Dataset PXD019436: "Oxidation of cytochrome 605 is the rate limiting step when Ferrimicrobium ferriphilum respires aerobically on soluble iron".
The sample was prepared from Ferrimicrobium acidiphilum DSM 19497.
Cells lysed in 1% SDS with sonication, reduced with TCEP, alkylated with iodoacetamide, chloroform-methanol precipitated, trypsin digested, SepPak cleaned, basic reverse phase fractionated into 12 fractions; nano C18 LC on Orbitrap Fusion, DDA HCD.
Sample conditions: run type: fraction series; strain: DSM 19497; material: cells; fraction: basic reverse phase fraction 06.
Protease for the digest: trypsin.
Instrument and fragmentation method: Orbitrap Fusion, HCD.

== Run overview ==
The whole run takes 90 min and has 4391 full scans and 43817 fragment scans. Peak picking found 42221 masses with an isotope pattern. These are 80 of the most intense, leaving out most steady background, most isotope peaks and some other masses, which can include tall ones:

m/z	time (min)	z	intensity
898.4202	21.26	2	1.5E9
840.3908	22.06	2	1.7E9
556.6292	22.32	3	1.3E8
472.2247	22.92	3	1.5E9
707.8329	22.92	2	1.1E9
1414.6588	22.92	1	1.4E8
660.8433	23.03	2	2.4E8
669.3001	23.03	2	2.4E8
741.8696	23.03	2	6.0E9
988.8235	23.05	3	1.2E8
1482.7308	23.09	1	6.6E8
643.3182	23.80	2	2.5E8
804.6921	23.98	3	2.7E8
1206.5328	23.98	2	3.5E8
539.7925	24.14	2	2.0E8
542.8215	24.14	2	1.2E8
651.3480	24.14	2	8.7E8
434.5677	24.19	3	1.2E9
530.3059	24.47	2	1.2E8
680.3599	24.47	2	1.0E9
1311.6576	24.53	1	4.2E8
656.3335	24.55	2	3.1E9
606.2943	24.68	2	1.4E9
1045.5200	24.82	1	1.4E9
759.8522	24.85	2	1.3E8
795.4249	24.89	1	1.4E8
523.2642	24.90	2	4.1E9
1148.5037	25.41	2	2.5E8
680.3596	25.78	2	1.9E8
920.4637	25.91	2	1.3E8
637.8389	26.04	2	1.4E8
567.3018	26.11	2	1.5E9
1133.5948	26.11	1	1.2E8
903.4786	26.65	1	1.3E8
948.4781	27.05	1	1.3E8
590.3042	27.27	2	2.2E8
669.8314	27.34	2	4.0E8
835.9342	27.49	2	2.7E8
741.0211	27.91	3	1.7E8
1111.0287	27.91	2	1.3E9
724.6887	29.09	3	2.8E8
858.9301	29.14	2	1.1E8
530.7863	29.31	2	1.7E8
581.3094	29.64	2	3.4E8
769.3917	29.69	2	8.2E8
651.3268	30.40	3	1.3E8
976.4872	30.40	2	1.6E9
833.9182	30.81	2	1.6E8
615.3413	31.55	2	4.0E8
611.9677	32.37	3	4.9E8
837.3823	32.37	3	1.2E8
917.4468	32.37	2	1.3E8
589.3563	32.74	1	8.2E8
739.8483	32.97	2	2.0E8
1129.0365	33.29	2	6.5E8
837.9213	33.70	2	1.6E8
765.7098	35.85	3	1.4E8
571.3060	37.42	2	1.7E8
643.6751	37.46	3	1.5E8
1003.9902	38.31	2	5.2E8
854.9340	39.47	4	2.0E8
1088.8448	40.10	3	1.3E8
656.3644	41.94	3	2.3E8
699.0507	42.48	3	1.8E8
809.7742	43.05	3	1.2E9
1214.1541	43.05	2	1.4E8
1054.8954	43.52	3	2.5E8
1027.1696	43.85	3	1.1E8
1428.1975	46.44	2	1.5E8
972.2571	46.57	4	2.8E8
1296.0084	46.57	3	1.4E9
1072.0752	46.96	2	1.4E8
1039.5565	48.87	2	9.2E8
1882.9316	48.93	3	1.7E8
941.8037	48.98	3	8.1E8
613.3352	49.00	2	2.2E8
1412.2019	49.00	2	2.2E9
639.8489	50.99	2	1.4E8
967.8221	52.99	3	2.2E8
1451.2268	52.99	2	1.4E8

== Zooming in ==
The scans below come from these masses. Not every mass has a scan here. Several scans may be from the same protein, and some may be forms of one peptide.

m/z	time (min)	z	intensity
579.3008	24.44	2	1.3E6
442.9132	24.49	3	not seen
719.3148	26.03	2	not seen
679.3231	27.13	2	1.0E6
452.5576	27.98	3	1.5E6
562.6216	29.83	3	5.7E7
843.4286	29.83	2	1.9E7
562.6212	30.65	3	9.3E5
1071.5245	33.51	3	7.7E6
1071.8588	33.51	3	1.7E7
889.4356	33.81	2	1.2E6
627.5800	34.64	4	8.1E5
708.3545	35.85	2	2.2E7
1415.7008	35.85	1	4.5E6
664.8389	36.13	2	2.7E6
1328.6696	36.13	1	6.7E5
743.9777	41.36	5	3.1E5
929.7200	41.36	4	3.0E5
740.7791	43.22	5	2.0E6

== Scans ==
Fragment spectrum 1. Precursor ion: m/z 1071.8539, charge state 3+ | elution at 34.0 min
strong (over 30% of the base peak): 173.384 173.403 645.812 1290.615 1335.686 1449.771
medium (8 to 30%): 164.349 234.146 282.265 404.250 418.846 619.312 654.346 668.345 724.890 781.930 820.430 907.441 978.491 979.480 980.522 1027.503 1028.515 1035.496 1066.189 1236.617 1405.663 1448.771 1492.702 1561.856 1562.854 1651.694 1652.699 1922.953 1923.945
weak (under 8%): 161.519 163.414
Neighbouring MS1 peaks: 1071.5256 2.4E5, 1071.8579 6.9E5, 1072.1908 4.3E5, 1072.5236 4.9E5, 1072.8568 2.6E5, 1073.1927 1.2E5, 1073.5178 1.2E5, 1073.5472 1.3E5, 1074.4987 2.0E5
Candidates:
1. ALLAAHGWSAGSGGVLIC[Carbamidomethyl]SN[Deamidated]PGTGASQC[Carbamidomethyl]GAGISK	very likely, 90%
From: Bacterial extracellular solute-binding protein (FEAC_02050, A0A0D8FX36)
Fragment ions:
234.146	y2
404.250	y4
645.812	y14++
668.345	b15++
724.890	b16++
907.441	y9
1035.496	y11
1066.189	precursor-NH3+++
1236.617	b14
1290.615	y14
1335.686	b15
1448.771	b16
1449.771	b16 isotope
1561.856	b17
1562.854	b17 isotope
1652.699	y17
1923.945	b20

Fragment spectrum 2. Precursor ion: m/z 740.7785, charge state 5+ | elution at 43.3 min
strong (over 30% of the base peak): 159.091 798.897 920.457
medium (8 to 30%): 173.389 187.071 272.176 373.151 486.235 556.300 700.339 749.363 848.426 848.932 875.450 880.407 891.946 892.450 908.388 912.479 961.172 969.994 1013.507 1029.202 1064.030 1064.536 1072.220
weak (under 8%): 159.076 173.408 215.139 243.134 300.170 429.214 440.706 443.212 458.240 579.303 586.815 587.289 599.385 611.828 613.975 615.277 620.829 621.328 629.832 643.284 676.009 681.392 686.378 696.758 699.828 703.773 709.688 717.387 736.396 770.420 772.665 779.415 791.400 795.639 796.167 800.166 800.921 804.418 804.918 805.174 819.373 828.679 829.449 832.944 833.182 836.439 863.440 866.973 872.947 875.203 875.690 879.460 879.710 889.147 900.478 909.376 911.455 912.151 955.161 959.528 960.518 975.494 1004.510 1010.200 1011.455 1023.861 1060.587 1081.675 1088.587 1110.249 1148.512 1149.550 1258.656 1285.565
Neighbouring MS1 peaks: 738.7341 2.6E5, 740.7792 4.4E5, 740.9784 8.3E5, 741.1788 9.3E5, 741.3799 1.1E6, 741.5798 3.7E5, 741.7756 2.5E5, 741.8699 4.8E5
Candidates:
1. GEWIEGFFARPLGLTSVGSVVVIHHMPGYDEATK	near certain, 99%
From: Carboxymethylenebutenolidase (clcD2, A0A0D8FRK6)
Fragment ions:
159.076	a2
159.091	imm. W
187.071	b2
215.139	internal LT
243.134	internal IE
272.176	internal WI-CO
300.170	internal WI
373.151	b3
429.214	internal EWI
440.706	y8++
458.240	a4
486.235	b4
613.975	y17+++
615.277	b5
643.284	y11++
676.009	y19+++
699.828	y12++
709.688	y20+++
749.363	y13++
798.897	y14++
819.373	b7
836.439	y24+++
848.426	y15++
848.932	y15++ isotope
872.947	b16-NH3++
880.407	y8
891.946	y16++
892.450	y16++ isotope
911.455	y17-H2O++
912.151	y26+++
912.479	y26+++ isotope
920.457	y17++
961.172	y27+++
969.994	y18++
1004.510	y19-H2O++
1010.200	y28+++
1011.455	y9
1013.507	y19++
1029.202	y29+++
1064.030	y20++
1064.536	y20++ isotope
1072.220	y30+++
1148.512	y10
1285.565	y11

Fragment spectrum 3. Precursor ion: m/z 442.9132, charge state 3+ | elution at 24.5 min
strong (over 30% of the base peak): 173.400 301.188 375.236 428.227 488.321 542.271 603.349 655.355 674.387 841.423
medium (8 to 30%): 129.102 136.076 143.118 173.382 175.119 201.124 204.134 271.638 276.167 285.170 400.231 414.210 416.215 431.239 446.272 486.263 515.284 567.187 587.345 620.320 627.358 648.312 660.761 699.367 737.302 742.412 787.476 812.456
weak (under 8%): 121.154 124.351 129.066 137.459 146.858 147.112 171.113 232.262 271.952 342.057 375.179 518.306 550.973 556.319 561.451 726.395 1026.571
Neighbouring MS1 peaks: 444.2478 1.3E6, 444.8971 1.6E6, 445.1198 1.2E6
Candidates:
1. IKEN[Deamidated]VGGLVDPGK	very likely, 95%
From: Protein-export membrane protein SecF (secF, A0A0D8FY72)
Fragment ions:
129.102	y1-H2O
147.112	y1
204.134	y2
301.188	y3
416.215	y4
486.263	b4
515.284	y5
699.367	b7
742.412	y8
812.456	b8

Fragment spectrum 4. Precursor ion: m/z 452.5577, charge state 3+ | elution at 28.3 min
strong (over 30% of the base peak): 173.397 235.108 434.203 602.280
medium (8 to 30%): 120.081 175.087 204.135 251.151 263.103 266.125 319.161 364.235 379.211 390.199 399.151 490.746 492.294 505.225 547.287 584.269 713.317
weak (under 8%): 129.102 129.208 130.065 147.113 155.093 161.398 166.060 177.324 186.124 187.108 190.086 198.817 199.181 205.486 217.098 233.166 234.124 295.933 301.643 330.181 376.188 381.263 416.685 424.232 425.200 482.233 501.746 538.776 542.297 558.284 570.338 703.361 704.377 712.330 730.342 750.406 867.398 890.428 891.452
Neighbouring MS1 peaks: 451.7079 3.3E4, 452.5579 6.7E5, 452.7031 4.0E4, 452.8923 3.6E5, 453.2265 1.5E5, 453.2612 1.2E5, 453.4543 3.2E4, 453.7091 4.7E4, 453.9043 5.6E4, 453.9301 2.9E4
Candidates:
1. DFLLHQPN[Deamidated]AN[Deamidated]GK	near certain, 99%
From: Carboxymethylenebutenolidase (clcD2, A0A0D8FRK6)
Fragment ions:
120.081	imm. F
129.102	y1-H2O
147.113	y1
186.124	y2-H2O
187.108	y2-NH3
204.135	y2
235.108	a2
251.151	internal LH
263.103	b2
266.125	internal HQ
301.643	y6++
319.161	y3
364.235	internal LLH
376.188	b3
379.211	internal LHQ
390.199	y4
399.151	internal PN[Deamidated]AN[Deamidated]
434.203	y8++
482.233	y9-NH3++
490.746	y9++
492.294	internal LLHQ
505.225	y5
538.776	y10-NH3++
547.287	y10++
602.280	y6
713.317	y7-NH3
730.342	y7
867.398	y8

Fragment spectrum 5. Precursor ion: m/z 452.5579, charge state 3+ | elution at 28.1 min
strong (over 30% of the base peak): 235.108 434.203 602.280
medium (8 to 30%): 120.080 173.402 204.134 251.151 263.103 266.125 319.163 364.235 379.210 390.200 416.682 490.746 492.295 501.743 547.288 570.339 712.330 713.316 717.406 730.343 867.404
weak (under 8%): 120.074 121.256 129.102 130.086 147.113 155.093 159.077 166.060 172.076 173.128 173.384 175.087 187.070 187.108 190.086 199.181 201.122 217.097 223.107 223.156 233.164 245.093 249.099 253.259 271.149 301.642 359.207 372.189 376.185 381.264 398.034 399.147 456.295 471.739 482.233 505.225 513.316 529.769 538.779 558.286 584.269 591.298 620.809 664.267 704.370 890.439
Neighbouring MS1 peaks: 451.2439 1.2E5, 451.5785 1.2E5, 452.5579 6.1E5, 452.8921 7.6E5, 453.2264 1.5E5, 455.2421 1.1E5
The same precursor as scan 4 and at about the same time. Recurring here: scan 4's y5, y6, y6++, y7, y8, y8++, y9++ and y10++.
Candidates:
1. DFLLHQPN[Deamidated]AN[Deamidated]GK	near certain, 99%
From: Carboxymethylenebutenolidase (clcD2, A0A0D8FRK6)
Fragment ions:
120.080	imm. F
129.102	y1-H2O
130.086	y1-NH3
147.113	y1
159.077	internal N[Deamidated]A-CO
187.070	internal N[Deamidated]A
187.108	y2-NH3
204.134	y2
223.156	internal LH-CO
235.108	a2
245.093	b2-H2O
251.151	internal LH
263.103	b2
266.125	internal HQ
301.642	y6++
319.163	y3
364.235	internal LLH
372.189	y4-H2O
376.185	b3
379.210	internal LHQ
390.200	y4
434.203	y8++
482.233	y9-NH3++
490.746	y9++
492.295	internal LLHQ
505.225	y5
538.779	y10-NH3++
547.288	y10++
602.280	y6
620.809	y11++
713.316	y7-NH3
730.343	y7
867.404	y8

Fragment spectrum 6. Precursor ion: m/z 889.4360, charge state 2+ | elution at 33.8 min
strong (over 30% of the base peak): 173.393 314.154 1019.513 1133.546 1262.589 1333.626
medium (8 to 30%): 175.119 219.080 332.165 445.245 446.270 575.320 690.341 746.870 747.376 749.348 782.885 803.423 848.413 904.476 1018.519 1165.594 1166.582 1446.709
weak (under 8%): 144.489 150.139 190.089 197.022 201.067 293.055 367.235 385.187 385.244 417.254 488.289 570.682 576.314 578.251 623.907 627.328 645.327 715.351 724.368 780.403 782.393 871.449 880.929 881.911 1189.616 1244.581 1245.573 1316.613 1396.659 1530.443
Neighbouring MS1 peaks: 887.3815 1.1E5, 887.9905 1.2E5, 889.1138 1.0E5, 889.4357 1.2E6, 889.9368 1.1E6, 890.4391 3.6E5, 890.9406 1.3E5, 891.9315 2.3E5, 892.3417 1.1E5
Candidates:
1. MSILAENDTLDEATVR	near certain, 99%
From: Carbon monoxide dehydrogenase small chain (coxS, A0A0D8FWN7)
Fragment ions:
175.119	y1
201.067	b2-H2O
219.080	b2
314.154	b3-H2O
332.165	b3
385.244	internal SILA
417.254	a4
445.245	b4
446.270	y4
575.320	y5
645.327	b6
690.341	y6
715.351	y13-NH3++
780.403	y14++
803.423	y7
880.929	precursor-NH3++
904.476	y8
1019.513	y9
1133.546	y10
1244.581	y11-H2O
1245.573	y11-NH3
1262.589	y11
1316.613	y12-NH3
1333.626	y12
1446.709	y13

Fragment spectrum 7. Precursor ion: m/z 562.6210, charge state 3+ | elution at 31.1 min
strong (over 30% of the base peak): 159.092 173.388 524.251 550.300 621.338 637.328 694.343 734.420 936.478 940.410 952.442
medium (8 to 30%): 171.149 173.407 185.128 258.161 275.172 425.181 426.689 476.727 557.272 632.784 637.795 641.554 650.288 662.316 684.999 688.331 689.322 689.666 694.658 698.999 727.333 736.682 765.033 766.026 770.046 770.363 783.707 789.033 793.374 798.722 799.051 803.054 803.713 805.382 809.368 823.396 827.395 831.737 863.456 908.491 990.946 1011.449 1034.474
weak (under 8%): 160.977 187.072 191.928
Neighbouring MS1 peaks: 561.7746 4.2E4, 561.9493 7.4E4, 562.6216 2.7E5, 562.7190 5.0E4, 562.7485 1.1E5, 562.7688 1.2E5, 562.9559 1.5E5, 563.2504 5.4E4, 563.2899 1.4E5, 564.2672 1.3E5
Candidates:
1. TDHAVLGEEIAFQGAK	near certain, 99%
From: Carboxymethylenebutenolidase (clcD2, A0A0D8FRK6)
Fragment ions:
185.128	internal IA
187.072	internal GE
275.172	y3
425.181	b4
476.727	b9++
524.251	b5
550.300	y5
621.338	y6
637.328	b6
694.343	b7
734.420	y7
770.363	b15++
805.382	b8-H2O
823.396	b8
863.456	y8
952.442	b9

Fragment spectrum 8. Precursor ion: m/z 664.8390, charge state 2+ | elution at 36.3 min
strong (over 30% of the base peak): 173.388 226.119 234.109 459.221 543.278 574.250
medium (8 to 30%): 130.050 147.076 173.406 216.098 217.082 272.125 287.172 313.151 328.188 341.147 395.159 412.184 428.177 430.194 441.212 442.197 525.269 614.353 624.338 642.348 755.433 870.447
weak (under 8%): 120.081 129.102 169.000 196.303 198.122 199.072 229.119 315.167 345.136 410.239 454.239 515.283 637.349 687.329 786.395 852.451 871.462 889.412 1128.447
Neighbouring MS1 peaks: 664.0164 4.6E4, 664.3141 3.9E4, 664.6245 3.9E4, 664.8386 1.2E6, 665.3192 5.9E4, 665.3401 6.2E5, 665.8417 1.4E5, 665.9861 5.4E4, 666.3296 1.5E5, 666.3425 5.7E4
Candidates:
1. SAGVDLVLDPQSQ	near certain, 99%
From: Bacterial extracellular solute-binding protein (FEAC_02050, A0A0D8FX36)
Fragment ions:
130.050	y1-NH3
147.076	y1
198.122	internal PQ-CO
216.098	b3
217.082	y2-NH3
226.119	internal PQ
229.119	internal DL
234.109	y2
272.125	internal GVD
287.172	a4
313.151	internal PQS
315.167	b4
328.188	internal VDL
341.147	internal DPQ
345.136	y3-NH3
412.184	b5-H2O
428.177	internal DPQS
430.194	b5
441.212	y4-H2O
442.197	y4-NH3
459.221	y4
515.283	a6
525.269	b6-H2O
543.278	b6
574.250	y5
614.353	a7
624.338	b7-H2O
642.348	b7
687.329	y6
755.433	b8
786.395	y7
852.451	b9-H2O
870.447	b9

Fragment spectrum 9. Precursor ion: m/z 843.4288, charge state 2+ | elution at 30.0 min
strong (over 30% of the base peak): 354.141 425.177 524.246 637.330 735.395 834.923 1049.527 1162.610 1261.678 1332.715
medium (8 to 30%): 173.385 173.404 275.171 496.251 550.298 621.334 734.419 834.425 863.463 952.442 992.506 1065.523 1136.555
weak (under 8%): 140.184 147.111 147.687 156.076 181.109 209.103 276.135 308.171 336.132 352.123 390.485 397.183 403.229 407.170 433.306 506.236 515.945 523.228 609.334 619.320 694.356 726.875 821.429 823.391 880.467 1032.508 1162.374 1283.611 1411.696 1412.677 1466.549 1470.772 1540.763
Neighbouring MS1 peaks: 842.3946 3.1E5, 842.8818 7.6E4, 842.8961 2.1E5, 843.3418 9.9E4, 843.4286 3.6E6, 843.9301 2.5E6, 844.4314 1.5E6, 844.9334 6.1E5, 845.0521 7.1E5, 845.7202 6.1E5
Same neutral mass as scan 7, at another charge. The peaks in common include scan 7's b7, b8, b9, y3, y5, y6, y7 and y8.
Candidates:
1. TDHAVLGEEIAFQGAK	near certain, 99%
From: Carboxymethylenebutenolidase (clcD2, A0A0D8FRK6)
Fragment ions:
147.111	y1
181.109	internal HA-CO
209.103	internal HA
275.171	y3
276.135	internal FQ
308.171	internal HAV
336.132	b3-H2O
354.141	b3
397.183	a4
403.229	y4
407.170	b4-H2O
425.177	b4
496.251	a5
506.236	b5-H2O
524.246	b5
550.298	y5
609.334	a6
619.320	b6-H2O
621.334	y6
637.330	b6
694.356	b7
726.875	y14-NH3++
734.419	y7
735.395	y14++
823.391	b8
834.425	precursor-H2O++
834.923	precursor-H2O++ isotope
863.463	y8
952.442	b9
992.506	y9
1032.508	y10-NH3
1049.527	y10
1065.523	b10
1136.555	b11
1162.610	y11
1261.678	y12
1332.715	y13
1411.696	b13

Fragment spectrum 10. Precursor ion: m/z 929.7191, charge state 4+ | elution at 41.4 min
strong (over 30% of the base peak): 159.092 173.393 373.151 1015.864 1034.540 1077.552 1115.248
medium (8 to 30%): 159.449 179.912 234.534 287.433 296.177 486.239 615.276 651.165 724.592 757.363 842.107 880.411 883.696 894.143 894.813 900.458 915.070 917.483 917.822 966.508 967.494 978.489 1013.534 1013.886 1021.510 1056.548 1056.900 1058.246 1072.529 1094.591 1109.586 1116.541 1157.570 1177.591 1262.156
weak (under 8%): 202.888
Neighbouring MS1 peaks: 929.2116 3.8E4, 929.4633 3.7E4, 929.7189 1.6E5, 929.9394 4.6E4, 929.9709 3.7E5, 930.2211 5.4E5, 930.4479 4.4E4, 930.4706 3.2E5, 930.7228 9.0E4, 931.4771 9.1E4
Compared with scan 2, this peptide measures about 15.99 Da heavier. Shared peaks include that scan's b3, b4, b5 and y8. Moved by the same mass, divided by the ion's charge: scan 2's y13++ to 757.363, y19++ to 1021.510, y26+++ to 917.483, y27+++ to 966.508, y29+++ to 1034.540.
Candidates:
1. GEWIEGFFARPLGLTSVGSVVVIHHM[Oxidation]PGYDEATK	very likely, 90%
From: Carboxymethylenebutenolidase (clcD2, A0A0D8FRK6)
Fragment ions:
159.092	imm. W
373.151	b3
486.239	b4
615.276	b5
757.363	y13++
880.411	y8
917.483	y26+++
917.822	y26+++ isotope
966.508	y27+++
1021.510	y19++
1034.540	y29+++
1077.552	y30+++
1115.248	y31+++
1262.156	y24++

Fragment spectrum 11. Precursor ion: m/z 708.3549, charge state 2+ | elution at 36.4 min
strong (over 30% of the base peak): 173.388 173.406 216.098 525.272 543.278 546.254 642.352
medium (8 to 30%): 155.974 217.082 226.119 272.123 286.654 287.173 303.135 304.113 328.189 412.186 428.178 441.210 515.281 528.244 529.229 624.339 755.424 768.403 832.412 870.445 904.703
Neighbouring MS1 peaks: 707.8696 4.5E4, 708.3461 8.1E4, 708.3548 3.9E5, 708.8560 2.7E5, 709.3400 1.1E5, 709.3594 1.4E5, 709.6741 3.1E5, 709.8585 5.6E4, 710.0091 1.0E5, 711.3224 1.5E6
Against scan 8, this peptide measures about 87.03 Da heavier. Recurring here: that scan's b3, b6, b7, b8 and b9. Moved by the same mass: that scan's y4 to 546.254 (y5 here).
Candidates:
1. SAGVDLVLDPQSQS	very likely, 90%
From: Bacterial extracellular solute-binding protein (FEAC_02050, A0A0D8FX36)
Fragment ions:
216.098	b3
217.082	y2-NH3
226.119	internal PQ
272.123	internal GVD
303.135	y3-H2O
304.113	y3-NH3
328.189	internal VDL
412.186	b5-H2O
428.178	internal DPQS
441.210	internal PQSQ
515.281	a6
525.272	b6-H2O
528.244	y5-H2O
529.229	y5-NH3
543.278	b6
546.254	y5
624.339	b7-H2O
642.352	b7
755.424	b8
870.445	b9

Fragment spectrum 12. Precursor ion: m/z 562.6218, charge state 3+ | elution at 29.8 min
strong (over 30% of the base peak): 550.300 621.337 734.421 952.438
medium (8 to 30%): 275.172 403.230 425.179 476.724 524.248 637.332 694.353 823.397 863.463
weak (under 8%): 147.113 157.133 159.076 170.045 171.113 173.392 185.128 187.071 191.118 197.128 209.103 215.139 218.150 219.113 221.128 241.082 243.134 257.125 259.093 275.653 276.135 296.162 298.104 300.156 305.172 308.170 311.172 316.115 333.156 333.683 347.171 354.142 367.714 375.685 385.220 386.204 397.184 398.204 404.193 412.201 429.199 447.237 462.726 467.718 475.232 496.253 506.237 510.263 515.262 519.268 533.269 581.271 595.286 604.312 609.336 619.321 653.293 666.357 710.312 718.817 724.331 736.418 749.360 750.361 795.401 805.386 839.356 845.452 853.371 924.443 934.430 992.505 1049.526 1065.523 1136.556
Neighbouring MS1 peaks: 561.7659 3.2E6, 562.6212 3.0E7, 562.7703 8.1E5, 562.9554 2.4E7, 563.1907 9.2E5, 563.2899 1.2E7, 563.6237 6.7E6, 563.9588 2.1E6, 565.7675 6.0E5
The same neutral mass as scan 9, in a different charge state and at about the same time. The peaks in common include that scan's y3, y4, y5, y6, y7, y8, y9 and y10.
Candidates:
1. TDHAVLGEEIAFQGAK	near certain, 99%
From: Carboxymethylenebutenolidase (clcD2, A0A0D8FRK6)
Fragment ions:
147.113	y1
157.133	internal IA-CO
159.076	internal GE-CO
171.113	internal AV
185.128	internal IA
187.071	internal GE
191.118	internal AF-CO
209.103	internal HA
215.139	internal EI-CO
218.150	y2
219.113	internal AF
241.082	internal EE-H2O
243.134	internal EI
257.125	internal QGA
259.093	internal EE
275.172	y3
275.653	y5++
276.135	internal FQ
298.104	internal GEE-H2O
300.156	internal LGE
308.170	internal HAV
311.172	y6++
316.115	internal GEE
333.156	internal FQG
347.171	internal AFQ
354.142	b3
367.714	y7++
385.220	y4-H2O
386.204	y4-NH3
397.184	a4
403.230	y4
404.193	internal AFQG
412.201	b8++
425.179	b4
429.199	internal LGEE
467.718	b9-H2O++
476.724	b9++
496.253	a5
506.237	b5-H2O
524.248	b5
533.269	b10++
550.300	y5
604.312	y6-NH3
609.336	a6
619.321	b6-H2O
621.337	y6
637.332	b6
666.357	a7
694.353	b7
734.421	y7
795.401	a8
805.386	b8-H2O
823.397	b8
845.452	y8-H2O
863.463	y8
924.443	a9
934.430	b9-H2O
952.438	b9
992.505	y9
1049.526	y10
1065.523	b10
1136.556	b11

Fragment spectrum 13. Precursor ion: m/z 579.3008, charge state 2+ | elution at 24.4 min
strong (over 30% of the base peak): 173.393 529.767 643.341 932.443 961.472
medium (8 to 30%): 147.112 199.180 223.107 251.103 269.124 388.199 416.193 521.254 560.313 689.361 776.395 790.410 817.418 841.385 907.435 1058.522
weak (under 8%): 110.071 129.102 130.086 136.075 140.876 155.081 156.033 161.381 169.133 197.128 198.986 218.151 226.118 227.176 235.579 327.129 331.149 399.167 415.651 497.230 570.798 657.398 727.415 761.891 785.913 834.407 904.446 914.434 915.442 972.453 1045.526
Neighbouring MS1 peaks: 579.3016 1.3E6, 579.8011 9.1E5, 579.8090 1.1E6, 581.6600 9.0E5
Candidates:
1. VPGNFPDNVAK	near certain, 99%
From: Bacterial extracellular solute-binding protein (FEAC_02050, A0A0D8FX36)
Fragment ions:
129.102	y1-H2O
130.086	y1-NH3
147.112	y1
155.081	internal PG
169.133	a2
197.128	b2
218.151	y2
269.124	internal PGN
327.129	internal PDN
416.193	internal PGNF
521.254	y10-NH3++
529.767	y10++
643.341	y6
790.410	y7
841.385	b8
904.446	y8
961.472	y9
1058.522	y10

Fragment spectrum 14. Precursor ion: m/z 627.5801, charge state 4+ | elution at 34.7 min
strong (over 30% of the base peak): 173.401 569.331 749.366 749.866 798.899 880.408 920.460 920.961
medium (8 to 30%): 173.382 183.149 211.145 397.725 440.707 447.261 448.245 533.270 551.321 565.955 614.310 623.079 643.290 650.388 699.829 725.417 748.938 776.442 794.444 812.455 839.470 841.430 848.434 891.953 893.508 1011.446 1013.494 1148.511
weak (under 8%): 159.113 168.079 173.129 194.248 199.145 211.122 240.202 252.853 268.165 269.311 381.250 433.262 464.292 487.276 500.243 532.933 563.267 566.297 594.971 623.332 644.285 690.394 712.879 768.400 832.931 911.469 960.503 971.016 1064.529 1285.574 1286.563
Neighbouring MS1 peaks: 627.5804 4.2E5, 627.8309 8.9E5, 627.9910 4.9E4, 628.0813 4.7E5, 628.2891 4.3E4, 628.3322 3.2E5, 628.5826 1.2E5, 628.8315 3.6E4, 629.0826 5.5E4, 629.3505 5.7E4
Compared with scan 2, this peptide measures about 1192.56 Da lighter. Recurring here: that scan's y11++, y12++, y13++, y14++, y15++, y16++, y17++ and y19++.
Candidates:
1. PLGLTSVGSVVVIHHMPGYDEATK	near certain, 99%
From: Carboxymethylenebutenolidase (clcD2, A0A0D8FRK6)
Fragment ions:
183.149	a2
199.145	internal VV
211.145	b2
268.165	b3
381.250	b4
440.707	y8++
448.245	y4
464.292	b5-H2O
532.933	y14+++
533.270	y14+++ isotope
551.321	b6-H2O
563.267	y5
565.955	y15+++
569.331	b6
594.971	y16+++
623.079	precursor-H2O++++
623.332	precursor-NH3++++
643.290	y11++
650.388	b7-H2O
699.829	y12++
725.417	b8
748.938	b15++
749.366	y13++
749.866	y13++ isotope
794.444	b9-H2O
798.899	y14++
812.455	b9
848.434	y15++
880.408	y8
891.953	y16++
893.508	b10-H2O
911.469	y17-H2O++
920.460	y17++
920.961	y17++ isotope
1011.446	y9
1013.494	y19++
1148.511	y10
1285.574	y11

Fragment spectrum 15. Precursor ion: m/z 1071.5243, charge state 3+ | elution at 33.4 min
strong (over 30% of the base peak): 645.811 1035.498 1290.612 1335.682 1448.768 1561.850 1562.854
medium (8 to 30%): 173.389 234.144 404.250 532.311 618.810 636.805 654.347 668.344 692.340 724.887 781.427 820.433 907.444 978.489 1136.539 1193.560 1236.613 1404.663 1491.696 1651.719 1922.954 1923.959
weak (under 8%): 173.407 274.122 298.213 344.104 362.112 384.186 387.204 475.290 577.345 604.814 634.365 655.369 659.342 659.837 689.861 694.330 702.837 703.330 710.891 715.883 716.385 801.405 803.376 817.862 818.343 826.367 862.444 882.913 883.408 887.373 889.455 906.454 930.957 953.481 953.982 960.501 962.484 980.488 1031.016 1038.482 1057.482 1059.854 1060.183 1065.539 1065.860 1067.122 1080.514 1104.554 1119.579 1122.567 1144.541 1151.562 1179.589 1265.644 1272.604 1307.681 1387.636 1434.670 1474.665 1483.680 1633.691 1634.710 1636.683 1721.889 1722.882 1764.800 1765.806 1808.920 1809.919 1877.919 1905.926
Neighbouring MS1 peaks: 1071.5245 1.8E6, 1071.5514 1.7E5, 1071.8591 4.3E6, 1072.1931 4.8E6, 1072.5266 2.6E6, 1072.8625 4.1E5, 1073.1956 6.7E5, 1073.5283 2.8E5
Compared with scan 1, the neutral mass is about 0.99 Da lighter. Shared peaks include scan 1's b16++, b17, y2, y4, y9, y11, y14 and y14++. Moved by the same mass: that scan's b20 to 1922.954, y17 to 1651.719.
Candidates:
1. ALLAAHGWSAGSGGVLIC[Carbamidomethyl]SNPGTGASQC[Carbamidomethyl]GAGISK	near certain, 99%
From: Bacterial extracellular solute-binding protein (FEAC_02050, A0A0D8FX36)
Fragment ions:
234.144	y2
274.122	internal IC[Carbamidomethyl]
298.213	b3
344.104	internal C[Carbamidomethyl]SN-H2O
362.112	internal C[Carbamidomethyl]SN
384.186	internal PGTGA
387.204	internal LIC[Carbamidomethyl]
404.250	y4
475.290	y5
532.311	y6
577.345	b6
618.810	b14++
634.365	b7
636.805	y14-H2O++
645.811	y14++
659.342	b15-H2O++
668.344	b15++
692.340	y7
702.837	y15++
715.883	b16-H2O++
716.385	b16-H2O++ isotope
724.887	b16++
781.427	b17++
803.376	y8-NH3
817.862	y17-NH3++
826.367	y17++
882.913	y18++
883.408	y18++ isotope
889.455	b9-H2O
907.444	y9
953.481	b20-NH3++
953.982	b20-NH3++ isotope
960.501	b10-H2O
1035.498	y11
1065.860	precursor-NH3+++
1080.514	y23-H2O++
1104.554	b12-H2O
1122.567	b12
1136.539	y12
1144.541	y25-H2O++
1179.589	b13
1193.560	y13
1236.613	b14
1272.604	y14-H2O
1290.612	y14
1307.681	a15
1335.682	b15
1387.636	y15-NH3
1404.663	y15
1448.768	b16
1474.665	y16-NH3
1491.696	y16
1561.850	b17
1562.854	b17 isotope
1633.691	y17-H2O
1634.710	y17-NH3
1651.719	y17
1721.889	b18
1722.882	b18 isotope
1764.800	y18
1765.806	y18 isotope
1808.920	b19
1809.919	b19 isotope
1905.926	b20-NH3
1922.954	b20
1923.959	b20 isotope

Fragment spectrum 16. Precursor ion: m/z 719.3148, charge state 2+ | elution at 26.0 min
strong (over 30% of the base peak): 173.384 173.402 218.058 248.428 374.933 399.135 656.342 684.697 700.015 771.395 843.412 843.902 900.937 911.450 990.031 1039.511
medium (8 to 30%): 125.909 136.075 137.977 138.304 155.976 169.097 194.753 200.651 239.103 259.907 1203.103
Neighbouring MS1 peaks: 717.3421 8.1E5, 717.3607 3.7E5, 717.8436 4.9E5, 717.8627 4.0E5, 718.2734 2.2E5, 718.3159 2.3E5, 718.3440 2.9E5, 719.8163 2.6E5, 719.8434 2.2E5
Candidates:
1. AFQENHALQC[Carbamidomethyl]GY	toss-up, 50%
From: Carbon monoxide dehydrogenase small chain (coxS, A0A0D8FWN7), if the peptide is right
Fragment ions:
136.075	imm. Y
239.103	y2
399.135	y3
911.450	b8
1039.511	b9

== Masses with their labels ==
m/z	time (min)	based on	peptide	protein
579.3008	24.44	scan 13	VPGNFPDNVAK	Bacterial extracellular solute-binding protein (A0A0D8FX36)
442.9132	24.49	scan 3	IKEN[Deamidated]VGGLVDPGK	secF
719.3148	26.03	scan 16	AFQENHALQC[Carbamidomethyl]GY (uncertain)	coxS, if the peptide is right
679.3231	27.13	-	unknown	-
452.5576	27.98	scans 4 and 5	DFLLHQPN[Deamidated]AN[Deamidated]GK	clcD2
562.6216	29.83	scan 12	TDHAVLGEEIAFQGAK	clcD2
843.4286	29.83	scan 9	TDHAVLGEEIAFQGAK	clcD2
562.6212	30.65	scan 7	TDHAVLGEEIAFQGAK	clcD2
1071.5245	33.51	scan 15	ALLAAHGWSAGSGGVLIC[Carbamidomethyl]SNPGTGASQC[Carbamidomethyl]GAGISK	Bacterial extracellular solute-binding protein (A0A0D8FX36)
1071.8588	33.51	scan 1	ALLAAHGWSAGSGGVLIC[Carbamidomethyl]SN[Deamidated]PGTGASQC[Carbamidomethyl]GAGISK	Bacterial extracellular solute-binding protein (A0A0D8FX36)
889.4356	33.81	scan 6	MSILAENDTLDEATVR	coxS
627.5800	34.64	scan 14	PLGLTSVGSVVVIHHMPGYDEATK	clcD2
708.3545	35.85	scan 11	SAGVDLVLDPQSQS	Bacterial extracellular solute-binding protein (A0A0D8FX36)
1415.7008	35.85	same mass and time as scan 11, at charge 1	SAGVDLVLDPQSQS	Bacterial extracellular solute-binding protein (A0A0D8FX36)
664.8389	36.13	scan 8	SAGVDLVLDPQSQ	Bacterial extracellular solute-binding protein (A0A0D8FX36)
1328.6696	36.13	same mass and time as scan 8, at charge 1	SAGVDLVLDPQSQ	Bacterial extracellular solute-binding protein (A0A0D8FX36)
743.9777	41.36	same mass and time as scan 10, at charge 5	GEWIEGFFARPLGLTSVGSVVVIHHM[Oxidation]PGYDEATK	clcD2
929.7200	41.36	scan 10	GEWIEGFFARPLGLTSVGSVVVIHHM[Oxidation]PGYDEATK	clcD2
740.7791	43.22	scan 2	GEWIEGFFARPLGLTSVGSVVVIHHMPGYDEATK	clcD2

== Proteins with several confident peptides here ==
- Scans 1, 8, 11, 13 and 15: 4 peptides of Bacterial extracellular solute-binding protein (FEAC_02050, A0A0D8FX36). These scans cover residues 151-161, 407-440 and 470-483 of its 605 residues.
- Scans 2, 4, 5, 7, 9, 10, 12 and 14: 4 peptides of Carboxymethylenebutenolidase (clcD2, A0A0D8FRK6). These scans cover residues 2-51 and 106-117 of its 248 residues.